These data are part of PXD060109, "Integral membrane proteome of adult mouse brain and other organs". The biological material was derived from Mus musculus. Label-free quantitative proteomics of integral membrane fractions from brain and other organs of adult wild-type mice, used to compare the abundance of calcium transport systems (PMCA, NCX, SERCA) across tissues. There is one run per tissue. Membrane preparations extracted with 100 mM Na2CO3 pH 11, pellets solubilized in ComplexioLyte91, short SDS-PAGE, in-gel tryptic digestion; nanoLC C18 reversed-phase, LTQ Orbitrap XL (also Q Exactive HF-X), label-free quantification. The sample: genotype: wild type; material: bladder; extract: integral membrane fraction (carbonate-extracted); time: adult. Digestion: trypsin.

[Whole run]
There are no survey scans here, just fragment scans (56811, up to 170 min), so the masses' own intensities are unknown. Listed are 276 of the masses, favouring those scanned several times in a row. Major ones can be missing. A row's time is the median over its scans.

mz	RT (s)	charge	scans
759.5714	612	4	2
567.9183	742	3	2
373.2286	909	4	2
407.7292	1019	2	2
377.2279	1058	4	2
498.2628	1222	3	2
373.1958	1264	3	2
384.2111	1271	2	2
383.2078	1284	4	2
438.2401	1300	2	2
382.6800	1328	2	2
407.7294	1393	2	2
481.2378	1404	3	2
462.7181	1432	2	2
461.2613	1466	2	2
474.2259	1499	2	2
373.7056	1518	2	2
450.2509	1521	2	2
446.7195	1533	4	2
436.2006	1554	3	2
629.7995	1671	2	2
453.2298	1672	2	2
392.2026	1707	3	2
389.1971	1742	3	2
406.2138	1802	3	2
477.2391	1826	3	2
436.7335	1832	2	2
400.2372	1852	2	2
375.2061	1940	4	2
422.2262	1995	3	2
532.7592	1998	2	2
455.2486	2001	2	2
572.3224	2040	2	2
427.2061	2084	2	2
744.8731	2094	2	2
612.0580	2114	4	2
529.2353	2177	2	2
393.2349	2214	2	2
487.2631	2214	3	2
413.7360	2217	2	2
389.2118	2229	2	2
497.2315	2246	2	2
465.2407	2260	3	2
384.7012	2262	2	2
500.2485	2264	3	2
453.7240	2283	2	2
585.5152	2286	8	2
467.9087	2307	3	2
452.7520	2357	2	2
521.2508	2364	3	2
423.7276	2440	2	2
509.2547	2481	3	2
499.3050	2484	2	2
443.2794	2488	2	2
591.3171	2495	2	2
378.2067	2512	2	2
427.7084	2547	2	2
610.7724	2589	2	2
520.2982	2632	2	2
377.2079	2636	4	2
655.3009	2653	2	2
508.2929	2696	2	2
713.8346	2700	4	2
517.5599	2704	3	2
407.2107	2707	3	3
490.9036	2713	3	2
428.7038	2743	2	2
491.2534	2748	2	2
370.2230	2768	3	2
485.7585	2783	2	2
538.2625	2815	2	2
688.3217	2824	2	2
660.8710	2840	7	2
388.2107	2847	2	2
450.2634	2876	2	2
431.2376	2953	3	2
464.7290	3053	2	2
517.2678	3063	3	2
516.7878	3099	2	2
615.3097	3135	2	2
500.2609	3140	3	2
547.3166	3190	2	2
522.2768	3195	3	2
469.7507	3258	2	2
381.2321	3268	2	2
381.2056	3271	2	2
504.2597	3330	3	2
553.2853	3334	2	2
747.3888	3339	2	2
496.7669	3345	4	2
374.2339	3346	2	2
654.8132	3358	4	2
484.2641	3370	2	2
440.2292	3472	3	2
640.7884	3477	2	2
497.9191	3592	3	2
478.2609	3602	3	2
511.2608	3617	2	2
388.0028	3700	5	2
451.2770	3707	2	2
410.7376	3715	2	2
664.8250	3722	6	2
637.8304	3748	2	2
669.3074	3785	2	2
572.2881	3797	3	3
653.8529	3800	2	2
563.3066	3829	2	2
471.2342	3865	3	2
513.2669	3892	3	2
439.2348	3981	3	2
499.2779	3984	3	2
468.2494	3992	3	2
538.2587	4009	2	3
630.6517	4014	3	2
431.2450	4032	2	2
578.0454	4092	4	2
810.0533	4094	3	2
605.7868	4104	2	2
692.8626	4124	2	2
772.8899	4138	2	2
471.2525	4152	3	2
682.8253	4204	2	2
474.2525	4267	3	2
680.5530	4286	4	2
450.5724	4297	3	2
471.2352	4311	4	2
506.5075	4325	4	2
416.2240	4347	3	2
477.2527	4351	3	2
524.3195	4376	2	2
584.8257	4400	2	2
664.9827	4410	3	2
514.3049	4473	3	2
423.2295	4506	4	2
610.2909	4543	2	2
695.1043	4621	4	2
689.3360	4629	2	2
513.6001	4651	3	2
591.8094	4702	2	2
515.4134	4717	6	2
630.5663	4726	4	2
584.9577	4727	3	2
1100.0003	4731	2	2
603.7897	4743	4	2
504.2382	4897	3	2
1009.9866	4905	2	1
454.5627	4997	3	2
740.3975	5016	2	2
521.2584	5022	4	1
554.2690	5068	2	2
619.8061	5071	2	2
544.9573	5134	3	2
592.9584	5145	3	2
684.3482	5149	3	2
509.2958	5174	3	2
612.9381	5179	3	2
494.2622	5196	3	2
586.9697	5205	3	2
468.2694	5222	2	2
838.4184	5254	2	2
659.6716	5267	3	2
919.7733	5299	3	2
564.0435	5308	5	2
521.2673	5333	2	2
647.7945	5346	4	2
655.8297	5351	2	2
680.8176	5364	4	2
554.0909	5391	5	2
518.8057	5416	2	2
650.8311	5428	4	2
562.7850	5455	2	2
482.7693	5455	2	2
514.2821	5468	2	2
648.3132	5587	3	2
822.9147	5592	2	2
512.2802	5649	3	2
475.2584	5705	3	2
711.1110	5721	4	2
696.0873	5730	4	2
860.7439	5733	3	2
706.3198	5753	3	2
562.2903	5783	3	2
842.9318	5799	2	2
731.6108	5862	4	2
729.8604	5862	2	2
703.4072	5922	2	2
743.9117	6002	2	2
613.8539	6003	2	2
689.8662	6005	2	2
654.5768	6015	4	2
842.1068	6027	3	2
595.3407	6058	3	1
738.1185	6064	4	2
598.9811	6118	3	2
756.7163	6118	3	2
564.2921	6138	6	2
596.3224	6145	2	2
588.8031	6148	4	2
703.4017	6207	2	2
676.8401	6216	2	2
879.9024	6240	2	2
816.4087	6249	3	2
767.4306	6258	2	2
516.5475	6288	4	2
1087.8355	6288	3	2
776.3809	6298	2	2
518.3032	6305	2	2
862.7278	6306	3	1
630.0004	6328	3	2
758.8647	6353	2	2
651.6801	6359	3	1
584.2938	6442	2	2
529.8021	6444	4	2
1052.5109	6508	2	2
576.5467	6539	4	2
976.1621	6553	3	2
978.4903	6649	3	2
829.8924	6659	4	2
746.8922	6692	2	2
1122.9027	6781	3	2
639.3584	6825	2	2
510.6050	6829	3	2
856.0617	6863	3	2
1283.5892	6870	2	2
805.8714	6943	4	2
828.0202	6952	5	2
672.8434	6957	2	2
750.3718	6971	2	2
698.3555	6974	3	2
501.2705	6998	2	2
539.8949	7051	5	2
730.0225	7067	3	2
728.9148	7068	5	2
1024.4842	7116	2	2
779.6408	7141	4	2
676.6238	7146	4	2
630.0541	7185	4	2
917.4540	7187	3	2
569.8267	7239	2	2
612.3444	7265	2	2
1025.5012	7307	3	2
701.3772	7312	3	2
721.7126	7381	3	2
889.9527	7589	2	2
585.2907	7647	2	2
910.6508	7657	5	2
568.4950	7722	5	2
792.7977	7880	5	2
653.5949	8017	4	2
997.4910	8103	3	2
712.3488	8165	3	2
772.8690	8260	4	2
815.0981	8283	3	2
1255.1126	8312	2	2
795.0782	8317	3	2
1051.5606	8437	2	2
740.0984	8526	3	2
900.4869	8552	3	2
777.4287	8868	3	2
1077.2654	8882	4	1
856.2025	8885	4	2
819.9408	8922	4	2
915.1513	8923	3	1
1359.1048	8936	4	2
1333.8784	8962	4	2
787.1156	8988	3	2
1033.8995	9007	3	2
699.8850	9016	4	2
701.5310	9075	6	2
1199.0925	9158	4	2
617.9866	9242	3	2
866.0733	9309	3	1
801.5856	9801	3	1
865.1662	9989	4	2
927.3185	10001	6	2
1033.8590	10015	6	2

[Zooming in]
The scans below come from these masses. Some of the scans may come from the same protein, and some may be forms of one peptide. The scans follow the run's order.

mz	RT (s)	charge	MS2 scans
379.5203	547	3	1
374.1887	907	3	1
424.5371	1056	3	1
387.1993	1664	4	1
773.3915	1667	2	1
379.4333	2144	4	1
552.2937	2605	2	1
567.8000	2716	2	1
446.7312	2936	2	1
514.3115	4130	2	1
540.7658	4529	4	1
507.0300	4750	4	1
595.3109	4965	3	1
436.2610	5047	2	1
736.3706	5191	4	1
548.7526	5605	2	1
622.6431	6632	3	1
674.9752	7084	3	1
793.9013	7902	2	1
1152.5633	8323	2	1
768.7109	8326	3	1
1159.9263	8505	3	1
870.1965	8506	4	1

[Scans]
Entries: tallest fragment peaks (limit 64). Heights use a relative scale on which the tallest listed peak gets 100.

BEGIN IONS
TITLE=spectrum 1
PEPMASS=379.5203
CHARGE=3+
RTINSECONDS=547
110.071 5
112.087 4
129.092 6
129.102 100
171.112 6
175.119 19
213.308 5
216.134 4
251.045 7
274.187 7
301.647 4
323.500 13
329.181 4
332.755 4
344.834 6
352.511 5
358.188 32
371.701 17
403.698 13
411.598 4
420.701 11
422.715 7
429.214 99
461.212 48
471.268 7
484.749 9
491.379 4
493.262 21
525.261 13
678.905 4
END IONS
Rank 1: SKDRDNM[Oxidation]VR 0.99
Peak labels:
m/z 112.087: imm. R-NH3
m/z 175.119: y1
m/z 216.134: b2
m/z 274.187: y2
m/z 301.647: b5^2+
m/z 358.188: prec-CH4SO^3+
m/z 371.701: y6-CH4SO^2+
m/z 403.698: y6^2+
m/z 429.214: y7-CH4SO^2+
m/z 461.212: y7^2+
m/z 471.268: y4-CH4SO
m/z 493.262: y8-CH4SO^2+
m/z 525.261: y8^2+

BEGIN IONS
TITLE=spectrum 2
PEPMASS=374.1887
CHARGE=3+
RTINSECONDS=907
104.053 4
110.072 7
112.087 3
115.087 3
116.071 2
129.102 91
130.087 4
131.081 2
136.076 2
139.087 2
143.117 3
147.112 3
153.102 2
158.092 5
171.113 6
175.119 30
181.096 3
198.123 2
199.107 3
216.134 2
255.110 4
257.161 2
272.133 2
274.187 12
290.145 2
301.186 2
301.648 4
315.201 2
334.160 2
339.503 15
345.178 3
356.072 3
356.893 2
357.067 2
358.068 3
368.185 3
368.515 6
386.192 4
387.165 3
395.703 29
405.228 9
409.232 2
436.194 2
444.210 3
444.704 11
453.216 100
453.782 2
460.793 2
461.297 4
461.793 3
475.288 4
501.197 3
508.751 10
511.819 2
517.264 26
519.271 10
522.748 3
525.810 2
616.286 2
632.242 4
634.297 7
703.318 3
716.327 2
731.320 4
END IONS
Relative to scan 1, the neutral mass is about 15.99 Da lighter. Shared peaks include that scan's b2, b5^2+, y1 and y2. Moved by the same mass, divided by the ion's charge: scan 1's y6^2+ to 395.703, y7^2+ to 453.216, y8^2+ to 517.264.
Rank 1: SKDRDNMVR 0.99
Peak labels:
m/z 104.053: imm. M
m/z 112.087: imm. R-NH3
m/z 158.092: y1-NH3
m/z 175.119: y1
m/z 198.123: b2-H2O
m/z 199.107: b2-NH3
m/z 216.134: b2
m/z 257.161: y2-NH3
m/z 272.133: internal DR
m/z 274.187: y2
m/z 301.648: b5^2+
m/z 345.178: y8^3+
m/z 368.185: prec-H2O^3+
m/z 368.515: prec-NH3^3+
m/z 387.165: internal DRD
m/z 395.703: y6^2+
m/z 405.228: y3
m/z 444.210: y7-H2O^2+
m/z 444.704: y7-NH3^2+
m/z 453.216: y7^2+
m/z 508.751: y8-NH3^2+
m/z 517.264: y8^2+
m/z 519.271: y4
m/z 616.286: y5-H2O
m/z 634.297: y5
m/z 716.327: b6

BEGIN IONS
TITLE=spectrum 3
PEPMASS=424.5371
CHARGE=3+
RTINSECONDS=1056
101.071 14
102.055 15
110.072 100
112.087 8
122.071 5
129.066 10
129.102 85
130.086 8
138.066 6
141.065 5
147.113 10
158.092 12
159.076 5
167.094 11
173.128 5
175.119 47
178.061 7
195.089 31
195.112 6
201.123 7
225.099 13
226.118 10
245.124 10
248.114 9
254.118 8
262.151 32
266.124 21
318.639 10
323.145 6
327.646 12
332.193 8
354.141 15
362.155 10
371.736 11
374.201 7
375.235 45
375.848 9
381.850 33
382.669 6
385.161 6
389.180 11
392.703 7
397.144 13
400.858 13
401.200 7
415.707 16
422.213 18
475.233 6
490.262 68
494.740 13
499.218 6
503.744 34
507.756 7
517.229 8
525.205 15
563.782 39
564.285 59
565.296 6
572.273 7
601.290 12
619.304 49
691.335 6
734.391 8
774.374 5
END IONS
Rank 1: AGHGSDKEDISR 0.99
Peak labels:
m/z 101.071: a2
m/z 102.055: imm. E
m/z 110.072: imm. H
m/z 112.087: imm. R-NH3
m/z 129.066: b2
m/z 158.092: y1-NH3
m/z 167.094: internal GH-CO
m/z 173.128: internal IS-CO
m/z 175.119: y1
m/z 195.089: internal GH
m/z 201.123: internal IS
m/z 245.124: y2-NH3
m/z 248.114: b3-H2O
m/z 262.151: y2
m/z 266.124: b3
m/z 318.639: b7-NH3^2+
m/z 323.145: b4
m/z 374.201: y6^2+
m/z 375.235: y3
m/z 381.850: y10^3+
m/z 382.669: b8-H2O^2+
m/z 397.144: internal HGSD
m/z 400.858: y11^3+
m/z 475.233: y8^2+
m/z 490.262: y4
m/z 494.740: y9-H2O^2+
m/z 503.744: y9^2+
m/z 525.205: b6
m/z 572.273: y10^2+
m/z 601.290: y5-H2O
m/z 619.304: y5

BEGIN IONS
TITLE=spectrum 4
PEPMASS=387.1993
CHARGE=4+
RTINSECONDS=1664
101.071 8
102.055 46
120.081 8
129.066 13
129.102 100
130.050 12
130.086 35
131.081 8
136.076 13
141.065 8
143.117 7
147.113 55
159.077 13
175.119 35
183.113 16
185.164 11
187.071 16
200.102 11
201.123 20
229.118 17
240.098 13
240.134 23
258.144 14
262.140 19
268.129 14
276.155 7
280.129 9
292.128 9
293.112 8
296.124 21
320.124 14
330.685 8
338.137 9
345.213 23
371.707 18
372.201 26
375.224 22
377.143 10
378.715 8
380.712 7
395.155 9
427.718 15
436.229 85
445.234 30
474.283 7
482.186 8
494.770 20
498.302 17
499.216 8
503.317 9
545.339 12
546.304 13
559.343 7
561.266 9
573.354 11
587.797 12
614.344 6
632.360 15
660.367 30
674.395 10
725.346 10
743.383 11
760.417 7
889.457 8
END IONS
Rank 1: NEKGEVEQEKLDK 0.99
Peak labels:
m/z 101.071: imm. Q
m/z 102.055: imm. E
m/z 129.102: y1-H2O
m/z 130.086: y1-NH3
m/z 147.113: y1
m/z 262.140: y2
m/z 371.707: y6-H2O^2+
m/z 372.201: y6-NH3^2+
m/z 375.224: y3
m/z 380.712: y6^2+
m/z 436.229: y7-H2O^2+
m/z 445.234: y7^2+
m/z 494.770: y8^2+
m/z 503.317: y4
m/z 587.797: y10^2+
m/z 614.344: y5-H2O
m/z 632.360: y5
m/z 743.383: y6-NH3
m/z 760.417: y6
m/z 889.457: y7

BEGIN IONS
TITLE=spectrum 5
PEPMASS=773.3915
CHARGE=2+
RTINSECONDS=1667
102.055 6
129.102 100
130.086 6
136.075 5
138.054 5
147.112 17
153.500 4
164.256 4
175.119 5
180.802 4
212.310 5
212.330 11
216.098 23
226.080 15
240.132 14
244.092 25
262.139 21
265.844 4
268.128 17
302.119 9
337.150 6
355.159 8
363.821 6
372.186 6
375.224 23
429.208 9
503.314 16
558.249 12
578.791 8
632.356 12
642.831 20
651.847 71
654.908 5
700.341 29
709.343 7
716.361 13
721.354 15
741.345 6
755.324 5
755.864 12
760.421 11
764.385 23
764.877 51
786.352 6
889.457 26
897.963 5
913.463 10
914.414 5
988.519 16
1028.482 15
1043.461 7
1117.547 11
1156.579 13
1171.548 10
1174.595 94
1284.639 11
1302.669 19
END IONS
The same neutral mass as scan 4, in a different charge state and at about the same time. The peaks in common include that scan's y1, y2, y3, y4, y5, y6 and y7.
Rank 1: NEKGEVEQEKLDK 0.99
Peak labels:
m/z 102.055: imm. E
m/z 129.102: y1-H2O
m/z 130.086: y1-NH3
m/z 147.112: y1
m/z 216.098: a2
m/z 226.080: b2-H2O
m/z 244.092: b2
m/z 262.139: y2
m/z 355.159: b3-NH3
m/z 372.186: b3
m/z 375.224: y3
m/z 429.208: b4
m/z 503.314: y4
m/z 558.249: b5
m/z 578.791: y10-H2O^2+
m/z 632.356: y5
m/z 642.831: b11^2+
m/z 651.847: y11^2+
m/z 700.341: b12^2+
m/z 716.361: y12^2+
m/z 760.421: y6
m/z 764.385: prec-H2O^2+
m/z 764.877: prec-NH3^2+
m/z 786.352: b7
m/z 889.457: y7
m/z 914.414: b8
m/z 988.519: y8
m/z 1043.461: b9
m/z 1156.579: y10-H2O
m/z 1171.548: b10
m/z 1174.595: y10
m/z 1284.639: b11
m/z 1302.669: y11

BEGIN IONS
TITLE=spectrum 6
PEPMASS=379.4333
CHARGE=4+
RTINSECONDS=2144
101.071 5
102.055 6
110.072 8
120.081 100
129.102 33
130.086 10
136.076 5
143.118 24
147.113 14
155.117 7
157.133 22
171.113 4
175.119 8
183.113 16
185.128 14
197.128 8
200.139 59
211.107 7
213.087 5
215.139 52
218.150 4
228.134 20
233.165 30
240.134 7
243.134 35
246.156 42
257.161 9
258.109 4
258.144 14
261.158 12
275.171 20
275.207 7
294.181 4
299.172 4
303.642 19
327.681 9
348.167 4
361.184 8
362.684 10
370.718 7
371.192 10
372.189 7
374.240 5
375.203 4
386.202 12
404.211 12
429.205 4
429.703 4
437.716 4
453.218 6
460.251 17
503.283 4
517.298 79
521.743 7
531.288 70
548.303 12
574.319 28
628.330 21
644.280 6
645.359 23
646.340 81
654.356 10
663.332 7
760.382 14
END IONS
Rank 1: GLNSTHIADDRC[Carbamidomethyl]R 0.90
Peak labels:
m/z 110.072: imm. H
m/z 143.118: a2
m/z 171.113: b2
m/z 175.119: y1
m/z 257.161: a3
m/z 303.642: y4^2+
m/z 348.167: y8^3+
m/z 372.189: b4
m/z 453.218: y7^2+
m/z 521.743: y8^2+

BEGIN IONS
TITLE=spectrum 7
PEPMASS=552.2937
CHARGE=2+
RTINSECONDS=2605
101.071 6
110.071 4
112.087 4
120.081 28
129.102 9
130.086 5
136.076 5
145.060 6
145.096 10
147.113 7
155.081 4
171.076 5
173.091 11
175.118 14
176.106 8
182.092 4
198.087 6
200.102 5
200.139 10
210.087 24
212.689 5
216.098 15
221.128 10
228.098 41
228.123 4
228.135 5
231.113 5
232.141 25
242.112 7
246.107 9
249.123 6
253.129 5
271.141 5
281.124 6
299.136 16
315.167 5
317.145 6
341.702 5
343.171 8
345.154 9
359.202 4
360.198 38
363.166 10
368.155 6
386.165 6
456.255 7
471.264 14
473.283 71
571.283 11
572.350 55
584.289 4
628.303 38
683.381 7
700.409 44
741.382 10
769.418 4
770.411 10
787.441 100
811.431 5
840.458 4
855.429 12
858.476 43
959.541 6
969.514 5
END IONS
Rank 1: unassigned

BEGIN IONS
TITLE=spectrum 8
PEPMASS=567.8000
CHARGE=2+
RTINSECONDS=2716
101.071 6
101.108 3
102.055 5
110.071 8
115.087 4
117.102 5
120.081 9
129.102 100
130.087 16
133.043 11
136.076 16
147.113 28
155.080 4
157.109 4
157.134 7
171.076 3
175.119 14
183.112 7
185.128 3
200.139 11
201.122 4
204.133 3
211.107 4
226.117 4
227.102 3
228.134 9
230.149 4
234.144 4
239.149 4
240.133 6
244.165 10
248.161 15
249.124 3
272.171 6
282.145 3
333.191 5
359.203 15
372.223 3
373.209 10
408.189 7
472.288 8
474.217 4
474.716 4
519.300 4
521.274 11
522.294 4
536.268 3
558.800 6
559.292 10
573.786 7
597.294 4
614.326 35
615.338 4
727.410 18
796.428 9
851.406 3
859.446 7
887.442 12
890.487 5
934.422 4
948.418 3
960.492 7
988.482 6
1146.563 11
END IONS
Rank 1: RQLTDLC[Carbamidomethyl]TK 0.99
Peak labels:
m/z 101.071: imm. Q
m/z 101.108: imm. K
m/z 129.102: y1-H2O
m/z 130.087: y1-NH3
m/z 133.043: imm. C(cam)
m/z 147.113: y1
m/z 230.149: y2-H2O
m/z 248.161: y2
m/z 408.189: y3
m/z 521.274: y4
m/z 558.800: prec-H2O^2+
m/z 559.292: prec-NH3^2+
m/z 597.294: b5-NH3
m/z 614.326: b5
m/z 727.410: b6
m/z 859.446: a7
m/z 887.442: b7
m/z 960.492: a8
m/z 988.482: b8

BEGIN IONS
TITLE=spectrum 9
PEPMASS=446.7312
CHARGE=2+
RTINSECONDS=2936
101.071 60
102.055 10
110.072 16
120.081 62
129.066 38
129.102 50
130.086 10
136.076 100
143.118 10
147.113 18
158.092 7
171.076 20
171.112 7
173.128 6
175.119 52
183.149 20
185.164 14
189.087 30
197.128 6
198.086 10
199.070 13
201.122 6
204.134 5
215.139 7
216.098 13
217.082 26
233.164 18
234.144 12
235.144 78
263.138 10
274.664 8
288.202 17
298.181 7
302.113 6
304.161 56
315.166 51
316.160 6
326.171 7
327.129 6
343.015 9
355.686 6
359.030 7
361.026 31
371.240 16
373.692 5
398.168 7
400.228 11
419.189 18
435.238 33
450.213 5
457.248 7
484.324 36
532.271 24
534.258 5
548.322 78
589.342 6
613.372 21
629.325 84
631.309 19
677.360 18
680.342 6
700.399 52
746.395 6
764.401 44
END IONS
Rank 1: GASEIM[Oxidation]LR 0.99
Peak labels:
m/z 101.071: a2
m/z 102.055: imm. E
m/z 129.066: b2
m/z 158.092: y1-NH3
m/z 175.119: y1
m/z 198.086: b3-H2O
m/z 216.098: b3
m/z 274.664: y4^2+
m/z 288.202: y2
m/z 327.129: b4-H2O
m/z 371.240: y3-CH4SO
m/z 373.692: y6-H2O^2+
m/z 435.238: y3
m/z 484.324: y4-CH4SO
m/z 548.322: y4
m/z 677.360: y5
m/z 700.399: y6-CH4SO
m/z 764.401: y6

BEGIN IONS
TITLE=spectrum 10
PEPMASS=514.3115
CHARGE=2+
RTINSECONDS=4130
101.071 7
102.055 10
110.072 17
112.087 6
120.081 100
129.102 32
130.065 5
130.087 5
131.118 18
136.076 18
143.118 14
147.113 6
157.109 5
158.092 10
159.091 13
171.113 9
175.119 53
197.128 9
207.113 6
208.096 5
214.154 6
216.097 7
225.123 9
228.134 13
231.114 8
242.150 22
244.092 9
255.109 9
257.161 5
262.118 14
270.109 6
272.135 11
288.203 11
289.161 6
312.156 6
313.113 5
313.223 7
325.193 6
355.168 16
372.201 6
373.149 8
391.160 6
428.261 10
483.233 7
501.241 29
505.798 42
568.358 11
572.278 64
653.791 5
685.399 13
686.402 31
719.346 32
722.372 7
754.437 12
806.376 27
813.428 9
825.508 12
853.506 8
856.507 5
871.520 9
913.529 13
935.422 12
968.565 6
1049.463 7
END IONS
Rank 1: RGQILWVR 0.98
Peak labels:
m/z 101.071: imm. Q
m/z 112.087: imm. R-NH3
m/z 157.109: y1-H2O
m/z 158.092: y1-NH3
m/z 159.091: imm. W
m/z 175.119: y1
m/z 257.161: y2-NH3
m/z 505.798: prec-NH3^2+
m/z 568.358: b5
m/z 754.437: b6
m/z 825.508: a7
m/z 853.506: b7
m/z 871.520: y7

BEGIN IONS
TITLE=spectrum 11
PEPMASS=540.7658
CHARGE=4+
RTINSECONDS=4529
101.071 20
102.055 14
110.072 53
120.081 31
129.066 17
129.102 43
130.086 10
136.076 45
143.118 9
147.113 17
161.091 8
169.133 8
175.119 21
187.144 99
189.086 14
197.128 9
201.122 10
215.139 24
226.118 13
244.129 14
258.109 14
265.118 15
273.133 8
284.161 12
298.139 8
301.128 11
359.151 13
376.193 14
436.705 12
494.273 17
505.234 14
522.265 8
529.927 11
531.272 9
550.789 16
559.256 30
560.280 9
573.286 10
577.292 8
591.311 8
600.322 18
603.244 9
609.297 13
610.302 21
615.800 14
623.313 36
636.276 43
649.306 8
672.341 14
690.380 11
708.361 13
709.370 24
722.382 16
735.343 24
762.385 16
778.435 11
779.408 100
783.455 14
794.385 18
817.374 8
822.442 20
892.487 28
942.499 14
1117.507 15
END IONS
Rank 1: TLDKDPM[Oxidation]LLSGTHVMEGSGR 0.99
Peak labels:
m/z 102.055: imm. E
m/z 110.072: imm. H
m/z 175.119: y1
m/z 187.144: a2
m/z 197.128: b2-H2O
m/z 215.139: b2
m/z 376.193: y4
m/z 436.705: y8^2+
m/z 505.234: y5
m/z 529.927: y15^3+
m/z 559.256: y11^2+
m/z 573.286: b5
m/z 615.800: y12^2+
m/z 636.276: y6
m/z 649.306: y18^3+
m/z 672.341: y13^2+
m/z 735.343: y7
m/z 762.385: y15-CH4SO^2+
m/z 794.385: y15^2+
m/z 817.374: b7
m/z 1117.507: y11

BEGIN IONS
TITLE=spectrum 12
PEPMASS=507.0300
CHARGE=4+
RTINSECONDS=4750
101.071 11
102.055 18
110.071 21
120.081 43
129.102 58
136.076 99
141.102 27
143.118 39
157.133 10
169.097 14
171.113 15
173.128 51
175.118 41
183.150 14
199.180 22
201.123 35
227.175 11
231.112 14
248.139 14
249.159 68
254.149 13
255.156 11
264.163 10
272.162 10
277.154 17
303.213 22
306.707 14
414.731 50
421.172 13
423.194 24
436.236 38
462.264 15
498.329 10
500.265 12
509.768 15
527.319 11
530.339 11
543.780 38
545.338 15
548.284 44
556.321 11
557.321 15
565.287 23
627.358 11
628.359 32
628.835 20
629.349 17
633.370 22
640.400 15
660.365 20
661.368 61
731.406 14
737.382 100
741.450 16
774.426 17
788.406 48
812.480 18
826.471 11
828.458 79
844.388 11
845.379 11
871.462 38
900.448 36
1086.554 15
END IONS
Rank 1: LKTSPIEGLSGNPADLEKR 0.99
Peak labels:
m/z 102.055: imm. E
m/z 175.118: y1
m/z 255.156: b5-H2O^2+
m/z 264.163: b5^2+
m/z 303.213: y2
m/z 414.731: y7^2+
m/z 500.265: y9^2+
m/z 527.319: b5
m/z 543.780: y10^2+
m/z 545.338: y4
m/z 628.835: y12^2+
m/z 640.400: b6
m/z 660.365: y5
m/z 731.406: y6
m/z 826.471: b8
m/z 828.458: y7
m/z 1086.554: y10

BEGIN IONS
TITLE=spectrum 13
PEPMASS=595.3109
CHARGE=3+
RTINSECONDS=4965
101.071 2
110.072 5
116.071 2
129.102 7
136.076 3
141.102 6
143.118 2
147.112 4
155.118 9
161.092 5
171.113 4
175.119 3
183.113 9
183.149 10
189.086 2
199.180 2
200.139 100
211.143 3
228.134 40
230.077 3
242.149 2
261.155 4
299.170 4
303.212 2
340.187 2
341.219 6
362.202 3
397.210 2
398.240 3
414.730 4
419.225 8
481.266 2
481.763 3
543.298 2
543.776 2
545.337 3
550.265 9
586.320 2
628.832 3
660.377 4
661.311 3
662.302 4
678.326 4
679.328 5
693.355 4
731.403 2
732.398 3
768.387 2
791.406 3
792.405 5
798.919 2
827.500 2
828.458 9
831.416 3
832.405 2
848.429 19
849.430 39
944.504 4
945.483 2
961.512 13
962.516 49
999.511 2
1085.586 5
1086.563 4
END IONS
Against scan 12, this peptide measures about 241.18 Da lighter. Recurring here: scan 12's y4, y5, y6, y7, y7^2+, y10, y10^2+ and y12^2+.
Rank 1: TSPIEGLSGNPADLEKR 0.90
Peak labels:
m/z 161.092: a2
m/z 175.119: y1
m/z 189.086: b2
m/z 303.212: y2
m/z 414.730: y7^2+
m/z 543.776: y10^2+
m/z 545.337: y4
m/z 628.832: y12^2+
m/z 660.377: y5
m/z 693.355: y13^2+
m/z 731.403: y6
m/z 828.458: y7
m/z 999.511: y9
m/z 1086.563: y10

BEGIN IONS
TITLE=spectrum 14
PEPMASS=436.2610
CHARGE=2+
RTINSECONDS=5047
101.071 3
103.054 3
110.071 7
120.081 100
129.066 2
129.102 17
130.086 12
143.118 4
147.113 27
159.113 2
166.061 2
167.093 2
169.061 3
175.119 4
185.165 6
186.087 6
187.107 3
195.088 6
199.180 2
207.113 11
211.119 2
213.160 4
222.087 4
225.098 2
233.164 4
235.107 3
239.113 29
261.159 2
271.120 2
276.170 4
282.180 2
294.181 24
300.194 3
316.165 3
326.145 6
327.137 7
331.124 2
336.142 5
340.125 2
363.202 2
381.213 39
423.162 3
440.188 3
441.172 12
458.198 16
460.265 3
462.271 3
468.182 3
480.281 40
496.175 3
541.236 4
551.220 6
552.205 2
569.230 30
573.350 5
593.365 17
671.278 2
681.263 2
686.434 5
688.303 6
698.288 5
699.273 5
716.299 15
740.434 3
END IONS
Rank 1: GQILWVR 0.70 / ANIWLVR 0.15
The fragments do not clearly separate these candidates.
Peak labels for the first candidate:
m/z 101.071: imm. Q
m/z 169.061: b2-NH3
m/z 175.119: y1
m/z 186.087: b2
m/z 460.265: y3
m/z 573.350: y4
m/z 686.434: y5
Probably co-isolated: THSDQFLVSFK, charge 3, m/z 436.89; its peaks: y1 147.113, b2 239.113, y2 294.181, b3 326.145, y3 381.213, b4 441.172, y4 480.281, b5 569.230, y5 593.365, b6 716.299, y6 740.434

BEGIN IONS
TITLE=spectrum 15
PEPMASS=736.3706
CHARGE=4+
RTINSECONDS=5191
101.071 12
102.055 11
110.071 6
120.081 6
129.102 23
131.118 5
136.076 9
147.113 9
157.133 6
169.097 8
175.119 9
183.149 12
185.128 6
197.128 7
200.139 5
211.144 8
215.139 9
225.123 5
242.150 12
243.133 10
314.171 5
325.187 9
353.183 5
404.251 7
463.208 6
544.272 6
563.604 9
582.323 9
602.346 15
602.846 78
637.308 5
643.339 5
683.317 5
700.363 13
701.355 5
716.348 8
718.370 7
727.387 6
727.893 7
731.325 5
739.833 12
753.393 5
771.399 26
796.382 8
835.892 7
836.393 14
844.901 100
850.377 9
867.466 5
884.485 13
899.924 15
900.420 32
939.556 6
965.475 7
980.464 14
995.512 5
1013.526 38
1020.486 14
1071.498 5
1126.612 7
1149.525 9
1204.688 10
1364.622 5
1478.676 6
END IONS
Rank 1: AKTQDGVALEIQPLNSQEGLDSEDKEK 0.99
Peak labels:
m/z 101.071: imm. Q
m/z 102.055: imm. E
m/z 129.102: y1-H2O
m/z 147.113: y1
m/z 157.133: internal AL-CO
m/z 183.149: internal PL-CO
m/z 185.128: internal AL
m/z 200.139: b2
m/z 211.144: internal PL
m/z 215.139: internal LE-CO
m/z 225.123: internal LE-H2O
m/z 242.150: internal IQ
m/z 243.133: internal LE
m/z 314.171: internal ALE
m/z 325.187: internal PLN
m/z 404.251: y3
m/z 544.272: b5
m/z 563.604: y15^3+
m/z 700.363: b7
m/z 731.325: y13-NH3^2+
m/z 739.833: y13^2+
m/z 753.393: b8-H2O
m/z 771.399: b8
m/z 796.382: y14^2+
m/z 835.892: y15-H2O^2+
m/z 836.393: y15-NH3^2+
m/z 844.901: y15^2+
m/z 850.377: y7
m/z 867.466: b9-NH3
m/z 884.485: b9
m/z 899.924: y16-H2O^2+
m/z 900.420: y16-NH3^2+
m/z 965.475: y17^2+
m/z 995.512: b10-H2O
m/z 1013.526: b10
m/z 1020.486: y9
m/z 1126.612: b11
m/z 1149.525: y10
m/z 1364.622: y12

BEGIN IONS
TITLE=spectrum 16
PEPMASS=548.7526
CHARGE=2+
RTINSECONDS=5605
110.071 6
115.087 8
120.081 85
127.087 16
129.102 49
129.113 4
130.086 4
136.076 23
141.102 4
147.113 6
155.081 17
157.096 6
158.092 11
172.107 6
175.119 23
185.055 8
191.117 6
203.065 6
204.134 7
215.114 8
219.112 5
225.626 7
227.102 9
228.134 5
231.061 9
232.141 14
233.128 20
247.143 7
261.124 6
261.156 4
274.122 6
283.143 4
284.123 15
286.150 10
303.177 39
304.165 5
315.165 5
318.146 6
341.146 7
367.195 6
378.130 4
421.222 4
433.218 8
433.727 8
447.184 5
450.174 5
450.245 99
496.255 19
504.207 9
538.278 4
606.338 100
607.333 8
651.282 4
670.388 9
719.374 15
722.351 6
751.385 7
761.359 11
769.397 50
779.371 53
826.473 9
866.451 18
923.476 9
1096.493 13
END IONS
Rank 1: DDFLC[Carbamidomethyl]LEGK 0.95
Peak labels:
m/z 120.081: imm. F
m/z 129.102: y1-H2O
m/z 130.086: y1-NH3
m/z 147.113: y1
m/z 203.065: a2
m/z 204.134: y2
m/z 231.061: b2
m/z 315.165: y3-H2O
m/z 378.130: b3
m/z 433.727: y7^2+
m/z 719.374: y6
m/z 866.451: y7
m/z 1096.493: prec

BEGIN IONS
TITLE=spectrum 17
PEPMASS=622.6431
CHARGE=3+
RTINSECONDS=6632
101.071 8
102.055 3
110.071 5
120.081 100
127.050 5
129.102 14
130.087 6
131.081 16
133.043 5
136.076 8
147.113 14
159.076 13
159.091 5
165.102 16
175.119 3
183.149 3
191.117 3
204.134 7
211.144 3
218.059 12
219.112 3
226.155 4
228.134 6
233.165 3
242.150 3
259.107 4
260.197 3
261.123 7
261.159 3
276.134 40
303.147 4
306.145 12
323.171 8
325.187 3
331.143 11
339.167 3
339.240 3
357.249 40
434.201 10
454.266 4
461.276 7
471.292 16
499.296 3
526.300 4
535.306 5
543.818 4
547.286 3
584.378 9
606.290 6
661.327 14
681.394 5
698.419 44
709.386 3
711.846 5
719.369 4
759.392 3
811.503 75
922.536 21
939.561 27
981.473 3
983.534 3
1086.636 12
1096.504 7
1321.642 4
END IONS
Compared with scan 16, the neutral mass is about 769.42 Da heavier. Recurring here: scan 16's y1, y2 and y6.
Rank 1: C[Carbamidomethyl]GILTPKDDFLC[Carbamidomethyl]LEGK 0.99
Peak labels:
m/z 102.055: imm. E
m/z 120.081: imm. F
m/z 129.102: y1-H2O
m/z 130.087: y1-NH3
m/z 133.043: a1
m/z 147.113: y1
m/z 204.134: y2
m/z 218.059: b2
m/z 303.147: a3
m/z 331.143: b3
m/z 606.290: y5
m/z 661.327: y11^2+
m/z 711.846: y12^2+
m/z 719.369: y6
m/z 759.392: y13-H2O^2+
m/z 981.473: y8
m/z 1096.504: y9
m/z 1321.642: y11
Probably co-isolated: SAFQINLNPLK, charge 2, m/z 622.85; its peaks: b2 159.076, y2 260.197, b3 306.145, y3 357.249, b4 434.201, y4 471.292, b5 547.286, y5 584.378, y6 698.419, y7 811.503, y8 939.561

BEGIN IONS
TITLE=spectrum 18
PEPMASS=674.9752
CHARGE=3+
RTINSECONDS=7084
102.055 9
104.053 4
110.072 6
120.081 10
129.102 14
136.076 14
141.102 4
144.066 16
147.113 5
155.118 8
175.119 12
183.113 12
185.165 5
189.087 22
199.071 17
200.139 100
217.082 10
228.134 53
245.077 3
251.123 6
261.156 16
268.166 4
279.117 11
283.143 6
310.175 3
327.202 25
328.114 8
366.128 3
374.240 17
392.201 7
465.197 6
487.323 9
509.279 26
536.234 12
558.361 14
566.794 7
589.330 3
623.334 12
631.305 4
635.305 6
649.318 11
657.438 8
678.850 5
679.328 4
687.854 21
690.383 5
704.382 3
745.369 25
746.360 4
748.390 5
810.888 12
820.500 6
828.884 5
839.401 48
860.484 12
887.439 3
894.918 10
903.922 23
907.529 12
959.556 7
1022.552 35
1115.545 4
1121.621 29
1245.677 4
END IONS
Rank 1: DTEGMDEIDLAEMELRR 0.99
Peak labels:
m/z 102.055: imm. E
m/z 104.053: imm. M
m/z 175.119: y1
m/z 189.087: a2
m/z 199.071: b2-H2O
m/z 217.082: b2
m/z 328.114: b3-H2O
m/z 509.279: y8^2+
m/z 566.794: y9^2+
m/z 623.334: y10^2+
m/z 678.850: y11-H2O^2+
m/z 687.854: y11^2+
m/z 704.382: y5
m/z 745.369: y12^2+
m/z 810.888: y13^2+
m/z 839.401: y14^2+
m/z 887.439: y7-NH3
m/z 894.918: y15-H2O^2+
m/z 903.922: y15^2+
m/z 1115.545: y9-NH3

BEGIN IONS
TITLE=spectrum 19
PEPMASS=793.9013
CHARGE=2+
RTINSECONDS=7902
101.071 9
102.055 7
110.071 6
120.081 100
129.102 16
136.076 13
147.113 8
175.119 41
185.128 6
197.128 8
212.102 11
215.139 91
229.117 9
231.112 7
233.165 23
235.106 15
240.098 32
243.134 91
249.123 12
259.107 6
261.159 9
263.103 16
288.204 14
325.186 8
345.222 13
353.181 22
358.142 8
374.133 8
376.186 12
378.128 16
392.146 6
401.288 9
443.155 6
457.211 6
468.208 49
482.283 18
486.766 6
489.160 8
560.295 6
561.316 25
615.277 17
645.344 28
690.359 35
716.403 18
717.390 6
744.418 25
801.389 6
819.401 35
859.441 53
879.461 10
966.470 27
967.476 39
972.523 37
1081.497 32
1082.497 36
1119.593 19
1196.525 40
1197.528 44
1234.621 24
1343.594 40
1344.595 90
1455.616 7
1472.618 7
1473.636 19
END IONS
Rank 1: [Gln->pyro-Glu]-QQIDFLDVYHGLR 0.99
Peak labels:
m/z 101.071: imm. Q
m/z 110.071: imm. H
m/z 120.081: imm. F
m/z 136.076: imm. Y
m/z 175.119: y1
m/z 212.102: a2
m/z 240.098: b2
m/z 288.204: y2
m/z 325.186: a3
m/z 345.222: y3
m/z 353.181: b3
m/z 376.186: internal IDF
m/z 468.208: b4
m/z 482.283: y4
m/z 486.766: y8^2+
m/z 560.295: y9^2+
m/z 615.277: b5
m/z 645.344: y5
m/z 744.418: y6
m/z 859.441: y7
m/z 972.523: y8
m/z 1119.593: y9
m/z 1234.621: y10

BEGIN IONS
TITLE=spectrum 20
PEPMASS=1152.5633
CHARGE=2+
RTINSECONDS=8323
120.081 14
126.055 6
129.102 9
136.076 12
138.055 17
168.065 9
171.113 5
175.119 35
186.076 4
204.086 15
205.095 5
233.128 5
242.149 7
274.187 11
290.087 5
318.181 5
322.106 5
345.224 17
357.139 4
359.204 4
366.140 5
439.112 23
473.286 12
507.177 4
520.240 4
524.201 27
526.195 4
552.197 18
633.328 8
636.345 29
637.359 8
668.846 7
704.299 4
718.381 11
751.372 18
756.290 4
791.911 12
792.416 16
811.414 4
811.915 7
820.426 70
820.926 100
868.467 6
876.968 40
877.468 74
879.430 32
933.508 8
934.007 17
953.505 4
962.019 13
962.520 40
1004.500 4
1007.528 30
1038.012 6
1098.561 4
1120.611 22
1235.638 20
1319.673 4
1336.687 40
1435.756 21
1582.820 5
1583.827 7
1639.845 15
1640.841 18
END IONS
Rank 1: TEC[Trioxidation]GLLGFVTDLKQDYQAVR 0.85
Peak labels:
m/z 120.081: imm. F
m/z 136.076: imm. Y
m/z 171.113: internal GL
m/z 175.119: y1
m/z 205.095: internal GF
m/z 274.187: y2
m/z 318.181: internal LGF
m/z 322.106: internal C[Trioxidation]GL
m/z 345.224: y3
m/z 439.112: b4
m/z 473.286: y4
m/z 524.201: a5
m/z 552.197: b5
m/z 636.345: y5
m/z 668.846: y11^2+
m/z 704.299: b7-H2O
m/z 718.381: y12^2+
m/z 751.372: y6
m/z 791.911: y13^2+
m/z 792.416: y13^2+ isotope
m/z 811.414: y14-H2O^2+
m/z 811.915: y14-NH3^2+
m/z 820.426: y14^2+
m/z 820.926: y14^2+ isotope
m/z 876.968: y15^2+
m/z 877.468: y15^2+ isotope
m/z 879.430: y7
m/z 933.508: y16^2+
m/z 934.007: y16^2+ isotope
m/z 953.505: y17-NH3^2+
m/z 962.019: y17^2+
m/z 1007.528: y8
m/z 1120.611: y9
m/z 1235.638: y10
m/z 1336.687: y11
m/z 1435.756: y12
m/z 1582.820: y13
m/z 1583.827: y13 isotope
m/z 1639.845: y14
m/z 1640.841: y14 isotope

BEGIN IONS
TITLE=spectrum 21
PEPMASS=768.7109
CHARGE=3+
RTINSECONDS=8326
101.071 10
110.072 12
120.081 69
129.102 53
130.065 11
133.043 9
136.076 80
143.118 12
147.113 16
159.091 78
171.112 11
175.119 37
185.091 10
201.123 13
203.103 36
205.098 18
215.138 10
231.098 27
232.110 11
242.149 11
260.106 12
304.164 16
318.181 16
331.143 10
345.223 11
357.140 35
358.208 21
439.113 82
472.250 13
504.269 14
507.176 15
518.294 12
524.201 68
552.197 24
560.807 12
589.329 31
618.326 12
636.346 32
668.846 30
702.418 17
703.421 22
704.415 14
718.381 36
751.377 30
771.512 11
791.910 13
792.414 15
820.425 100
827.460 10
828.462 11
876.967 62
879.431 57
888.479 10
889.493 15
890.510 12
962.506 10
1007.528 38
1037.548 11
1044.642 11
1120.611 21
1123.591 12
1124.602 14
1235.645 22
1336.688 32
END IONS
Same neutral mass as scan 20, at another charge and at about the same time. Shared peaks include that scan's y9, y10, y11, y11^2+, y12^2+, y13^2+, y14^2+ and y15^2+.
Rank 1: TEC[Trioxidation]GLLGFVTDLKQDYQAVR 0.85
Peak labels:
m/z 101.071: imm. Q
m/z 120.081: imm. F
m/z 136.076: imm. Y
m/z 143.118: internal GL-CO
m/z 171.112: internal GL
m/z 175.119: y1
m/z 201.123: internal VT
m/z 203.103: a2
m/z 205.098: internal GF
m/z 231.098: b2
m/z 304.164: internal GFV
m/z 318.181: internal LGF
m/z 345.223: y3
m/z 439.113: b4
m/z 504.269: y8^2+
m/z 524.201: a5
m/z 552.197: b5
m/z 560.807: y9^2+
m/z 618.326: y10^2+
m/z 636.346: y5
m/z 668.846: y11^2+
m/z 718.381: y12^2+
m/z 751.377: y6
m/z 791.910: y13^2+
m/z 792.414: y13^2+ isotope
m/z 820.425: y14^2+
m/z 876.967: y15^2+
m/z 879.431: y7
m/z 1007.528: y8
m/z 1120.611: y9
m/z 1235.645: y10
m/z 1336.688: y11

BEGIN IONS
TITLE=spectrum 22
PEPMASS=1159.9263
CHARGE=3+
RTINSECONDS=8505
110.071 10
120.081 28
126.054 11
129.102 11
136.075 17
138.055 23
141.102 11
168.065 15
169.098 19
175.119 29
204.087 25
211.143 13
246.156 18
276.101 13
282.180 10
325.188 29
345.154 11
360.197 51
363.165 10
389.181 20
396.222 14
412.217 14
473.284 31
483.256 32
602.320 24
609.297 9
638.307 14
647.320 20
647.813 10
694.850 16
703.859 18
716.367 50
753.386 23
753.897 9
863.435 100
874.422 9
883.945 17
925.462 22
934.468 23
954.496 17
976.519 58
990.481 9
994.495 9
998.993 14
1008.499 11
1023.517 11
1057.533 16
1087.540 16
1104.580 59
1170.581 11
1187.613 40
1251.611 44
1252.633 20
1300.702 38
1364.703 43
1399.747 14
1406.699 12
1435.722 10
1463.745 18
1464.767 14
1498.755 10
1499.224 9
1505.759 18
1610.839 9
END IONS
Rank 1: APLNSPPSQHYTIVFNTFVLM[Oxidation]QLFNEINAR 0.99
Peak labels:
m/z 110.071: imm. H
m/z 120.081: imm. F
m/z 136.075: imm. Y
m/z 141.102: a2
m/z 169.098: b2
m/z 175.119: y1
m/z 211.143: internal PL
m/z 246.156: y2
m/z 276.101: internal M[Oxidation]Q
m/z 282.180: b3
m/z 325.188: internal PLN
m/z 345.154: internal FNT-H2O
m/z 360.197: y3
m/z 363.165: internal FNT
m/z 389.181: internal LM[Oxidation]Q
m/z 396.222: b4
m/z 412.217: internal PLNS
m/z 473.284: y4
m/z 483.256: b5
m/z 602.320: y5
m/z 638.307: b12-H2O^2+
m/z 647.320: b12^2+
m/z 694.850: b13-H2O^2+
m/z 703.859: b13^2+
m/z 716.367: y6
m/z 753.386: b14^2+
m/z 863.435: y7
m/z 883.945: b16^2+
m/z 925.462: b17-H2O^2+
m/z 934.468: b17^2+
m/z 976.519: y8
m/z 998.993: b18-H2O^2+
m/z 1057.533: b19^2+
m/z 1087.540: y9-NH3
m/z 1104.580: y9
m/z 1187.613: b21^2+
m/z 1251.611: y10
m/z 1300.702: y11-CH4SO
m/z 1364.703: y11
m/z 1406.699: b13
m/z 1463.745: y12
m/z 1505.759: b14
m/z 1610.839: y13

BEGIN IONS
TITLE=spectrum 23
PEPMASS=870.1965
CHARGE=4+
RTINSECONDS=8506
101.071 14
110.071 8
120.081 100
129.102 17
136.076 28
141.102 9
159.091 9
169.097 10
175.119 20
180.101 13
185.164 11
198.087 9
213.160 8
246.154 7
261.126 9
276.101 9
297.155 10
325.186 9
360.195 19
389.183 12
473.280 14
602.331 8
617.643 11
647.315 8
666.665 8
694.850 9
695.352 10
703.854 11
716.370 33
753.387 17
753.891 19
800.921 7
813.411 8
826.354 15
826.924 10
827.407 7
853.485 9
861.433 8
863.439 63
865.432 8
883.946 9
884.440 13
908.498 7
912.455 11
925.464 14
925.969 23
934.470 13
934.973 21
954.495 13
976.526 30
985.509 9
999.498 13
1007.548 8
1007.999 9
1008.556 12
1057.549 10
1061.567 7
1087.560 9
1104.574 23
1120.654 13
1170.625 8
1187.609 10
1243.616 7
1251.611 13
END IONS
The same neutral mass as scan 22, in a different charge state and at about the same time. The peaks in common include that scan's y3, y4, y5, y6, y7, y8, y9 and y10.
Rank 1: APLNSPPSQHYTIVFNTFVLM[Oxidation]QLFNEINAR 0.99
Peak labels:
m/z 101.071: imm. Q
m/z 110.071: imm. H
m/z 120.081: imm. F
m/z 136.076: imm. Y
m/z 141.102: a2
m/z 169.097: b2
m/z 175.119: y1
m/z 185.164: internal IV-CO
m/z 213.160: internal IV
m/z 246.154: y2
m/z 261.126: internal LM[Oxidation]
m/z 276.101: internal M[Oxidation]Q
m/z 325.186: internal PLN
m/z 360.195: y3
m/z 389.183: internal LM[Oxidation]Q
m/z 473.280: y4
m/z 602.331: y5
m/z 647.315: b12^2+
m/z 694.850: b13-H2O^2+
m/z 695.352: b13-NH3^2+
m/z 703.854: b13^2+
m/z 716.370: y6
m/z 753.387: b14^2+
m/z 753.891: b14^2+ isotope
m/z 826.924: b15^2+
m/z 863.439: y7
m/z 883.946: b16^2+
m/z 884.440: b16^2+ isotope
m/z 925.464: b17-H2O^2+
m/z 925.969: b17-NH3^2+
m/z 934.470: b17^2+
m/z 934.973: b17^2+ isotope
m/z 976.526: y8
m/z 999.498: b18-NH3^2+
m/z 1007.999: b18^2+
m/z 1057.549: b19^2+
m/z 1087.560: y9-NH3
m/z 1104.574: y9
m/z 1187.609: b21^2+
m/z 1251.611: y10

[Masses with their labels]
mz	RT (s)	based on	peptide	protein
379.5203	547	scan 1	SKDRDNM[Oxidation]VR	Atp2b4
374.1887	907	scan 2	SKDRDNMVR	Atp2b4
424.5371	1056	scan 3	AGHGSDKEDISR	Atp2b4
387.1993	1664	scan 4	NEKGEVEQEKLDK	Atp2b4
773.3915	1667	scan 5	NEKGEVEQEKLDK	Atp2b4
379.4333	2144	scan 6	GLNSTHIADDRC[Carbamidomethyl]R	Letmd1
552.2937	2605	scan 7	unlabelled	-
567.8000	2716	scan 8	RQLTDLC[Carbamidomethyl]TK	Letmd1
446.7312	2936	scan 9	GASEIM[Oxidation]LR	Atp2b4
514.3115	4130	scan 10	RGQILWVR	Atp2b4
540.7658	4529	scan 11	TLDKDPM[Oxidation]LLSGTHVMEGSGR	Atp2b4
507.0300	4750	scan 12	LKTSPIEGLSGNPADLEKR	Atp2b4
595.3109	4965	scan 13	TSPIEGLSGNPADLEKR	Atp2b4
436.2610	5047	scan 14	GQILWVR (uncertain)	Atp2b4, if the peptide is right
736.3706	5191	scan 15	AKTQDGVALEIQPLNSQEGLDSEDKEK	Atp2b4
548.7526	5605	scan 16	DDFLC[Carbamidomethyl]LEGK	Atp2b4
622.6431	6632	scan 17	C[Carbamidomethyl]GILTPKDDFLC[Carbamidomethyl]LEGK	Atp2b4
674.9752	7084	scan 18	DTEGMDEIDLAEMELRR	Atp2b4
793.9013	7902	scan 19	[Gln->pyro-Glu]-QQIDFLDVYHGLR	Letmd1
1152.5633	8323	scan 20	TEC[Trioxidation]GLLGFVTDLKQDYQAVR	Atp2b4
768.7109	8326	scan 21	TEC[Trioxidation]GLLGFVTDLKQDYQAVR	Atp2b4
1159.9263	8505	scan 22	APLNSPPSQHYTIVFNTFVLM[Oxidation]QLFNEINAR	Atp2b4
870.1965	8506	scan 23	APLNSPPSQHYTIVFNTFVLM[Oxidation]QLFNEINAR	Atp2b4

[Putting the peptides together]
- Scans 1, 2, 3, 4, 5, 9, 10, 11, 12, 13, 15, 16, 17, 18, 20, 21, 22 and 23: 14 peptides of Plasma membrane calcium-transporting ATPase 4 (Atp2b4, Q6Q477). These scans cover residues 58-76, 249-268, 314-340, 536-555, 593-600, 617-625, 711-726, 734-746, 951-980 and 1061-1096 of its 1205 residues. Scan 14 may belong here too.
- Scans 6, 8 and 19: 3 peptides of LETM1 domain-containing protein 1 (Letmd1, Q924L1). These scans cover residues 175-187, 212-220 and 311-323 of its 360 residues.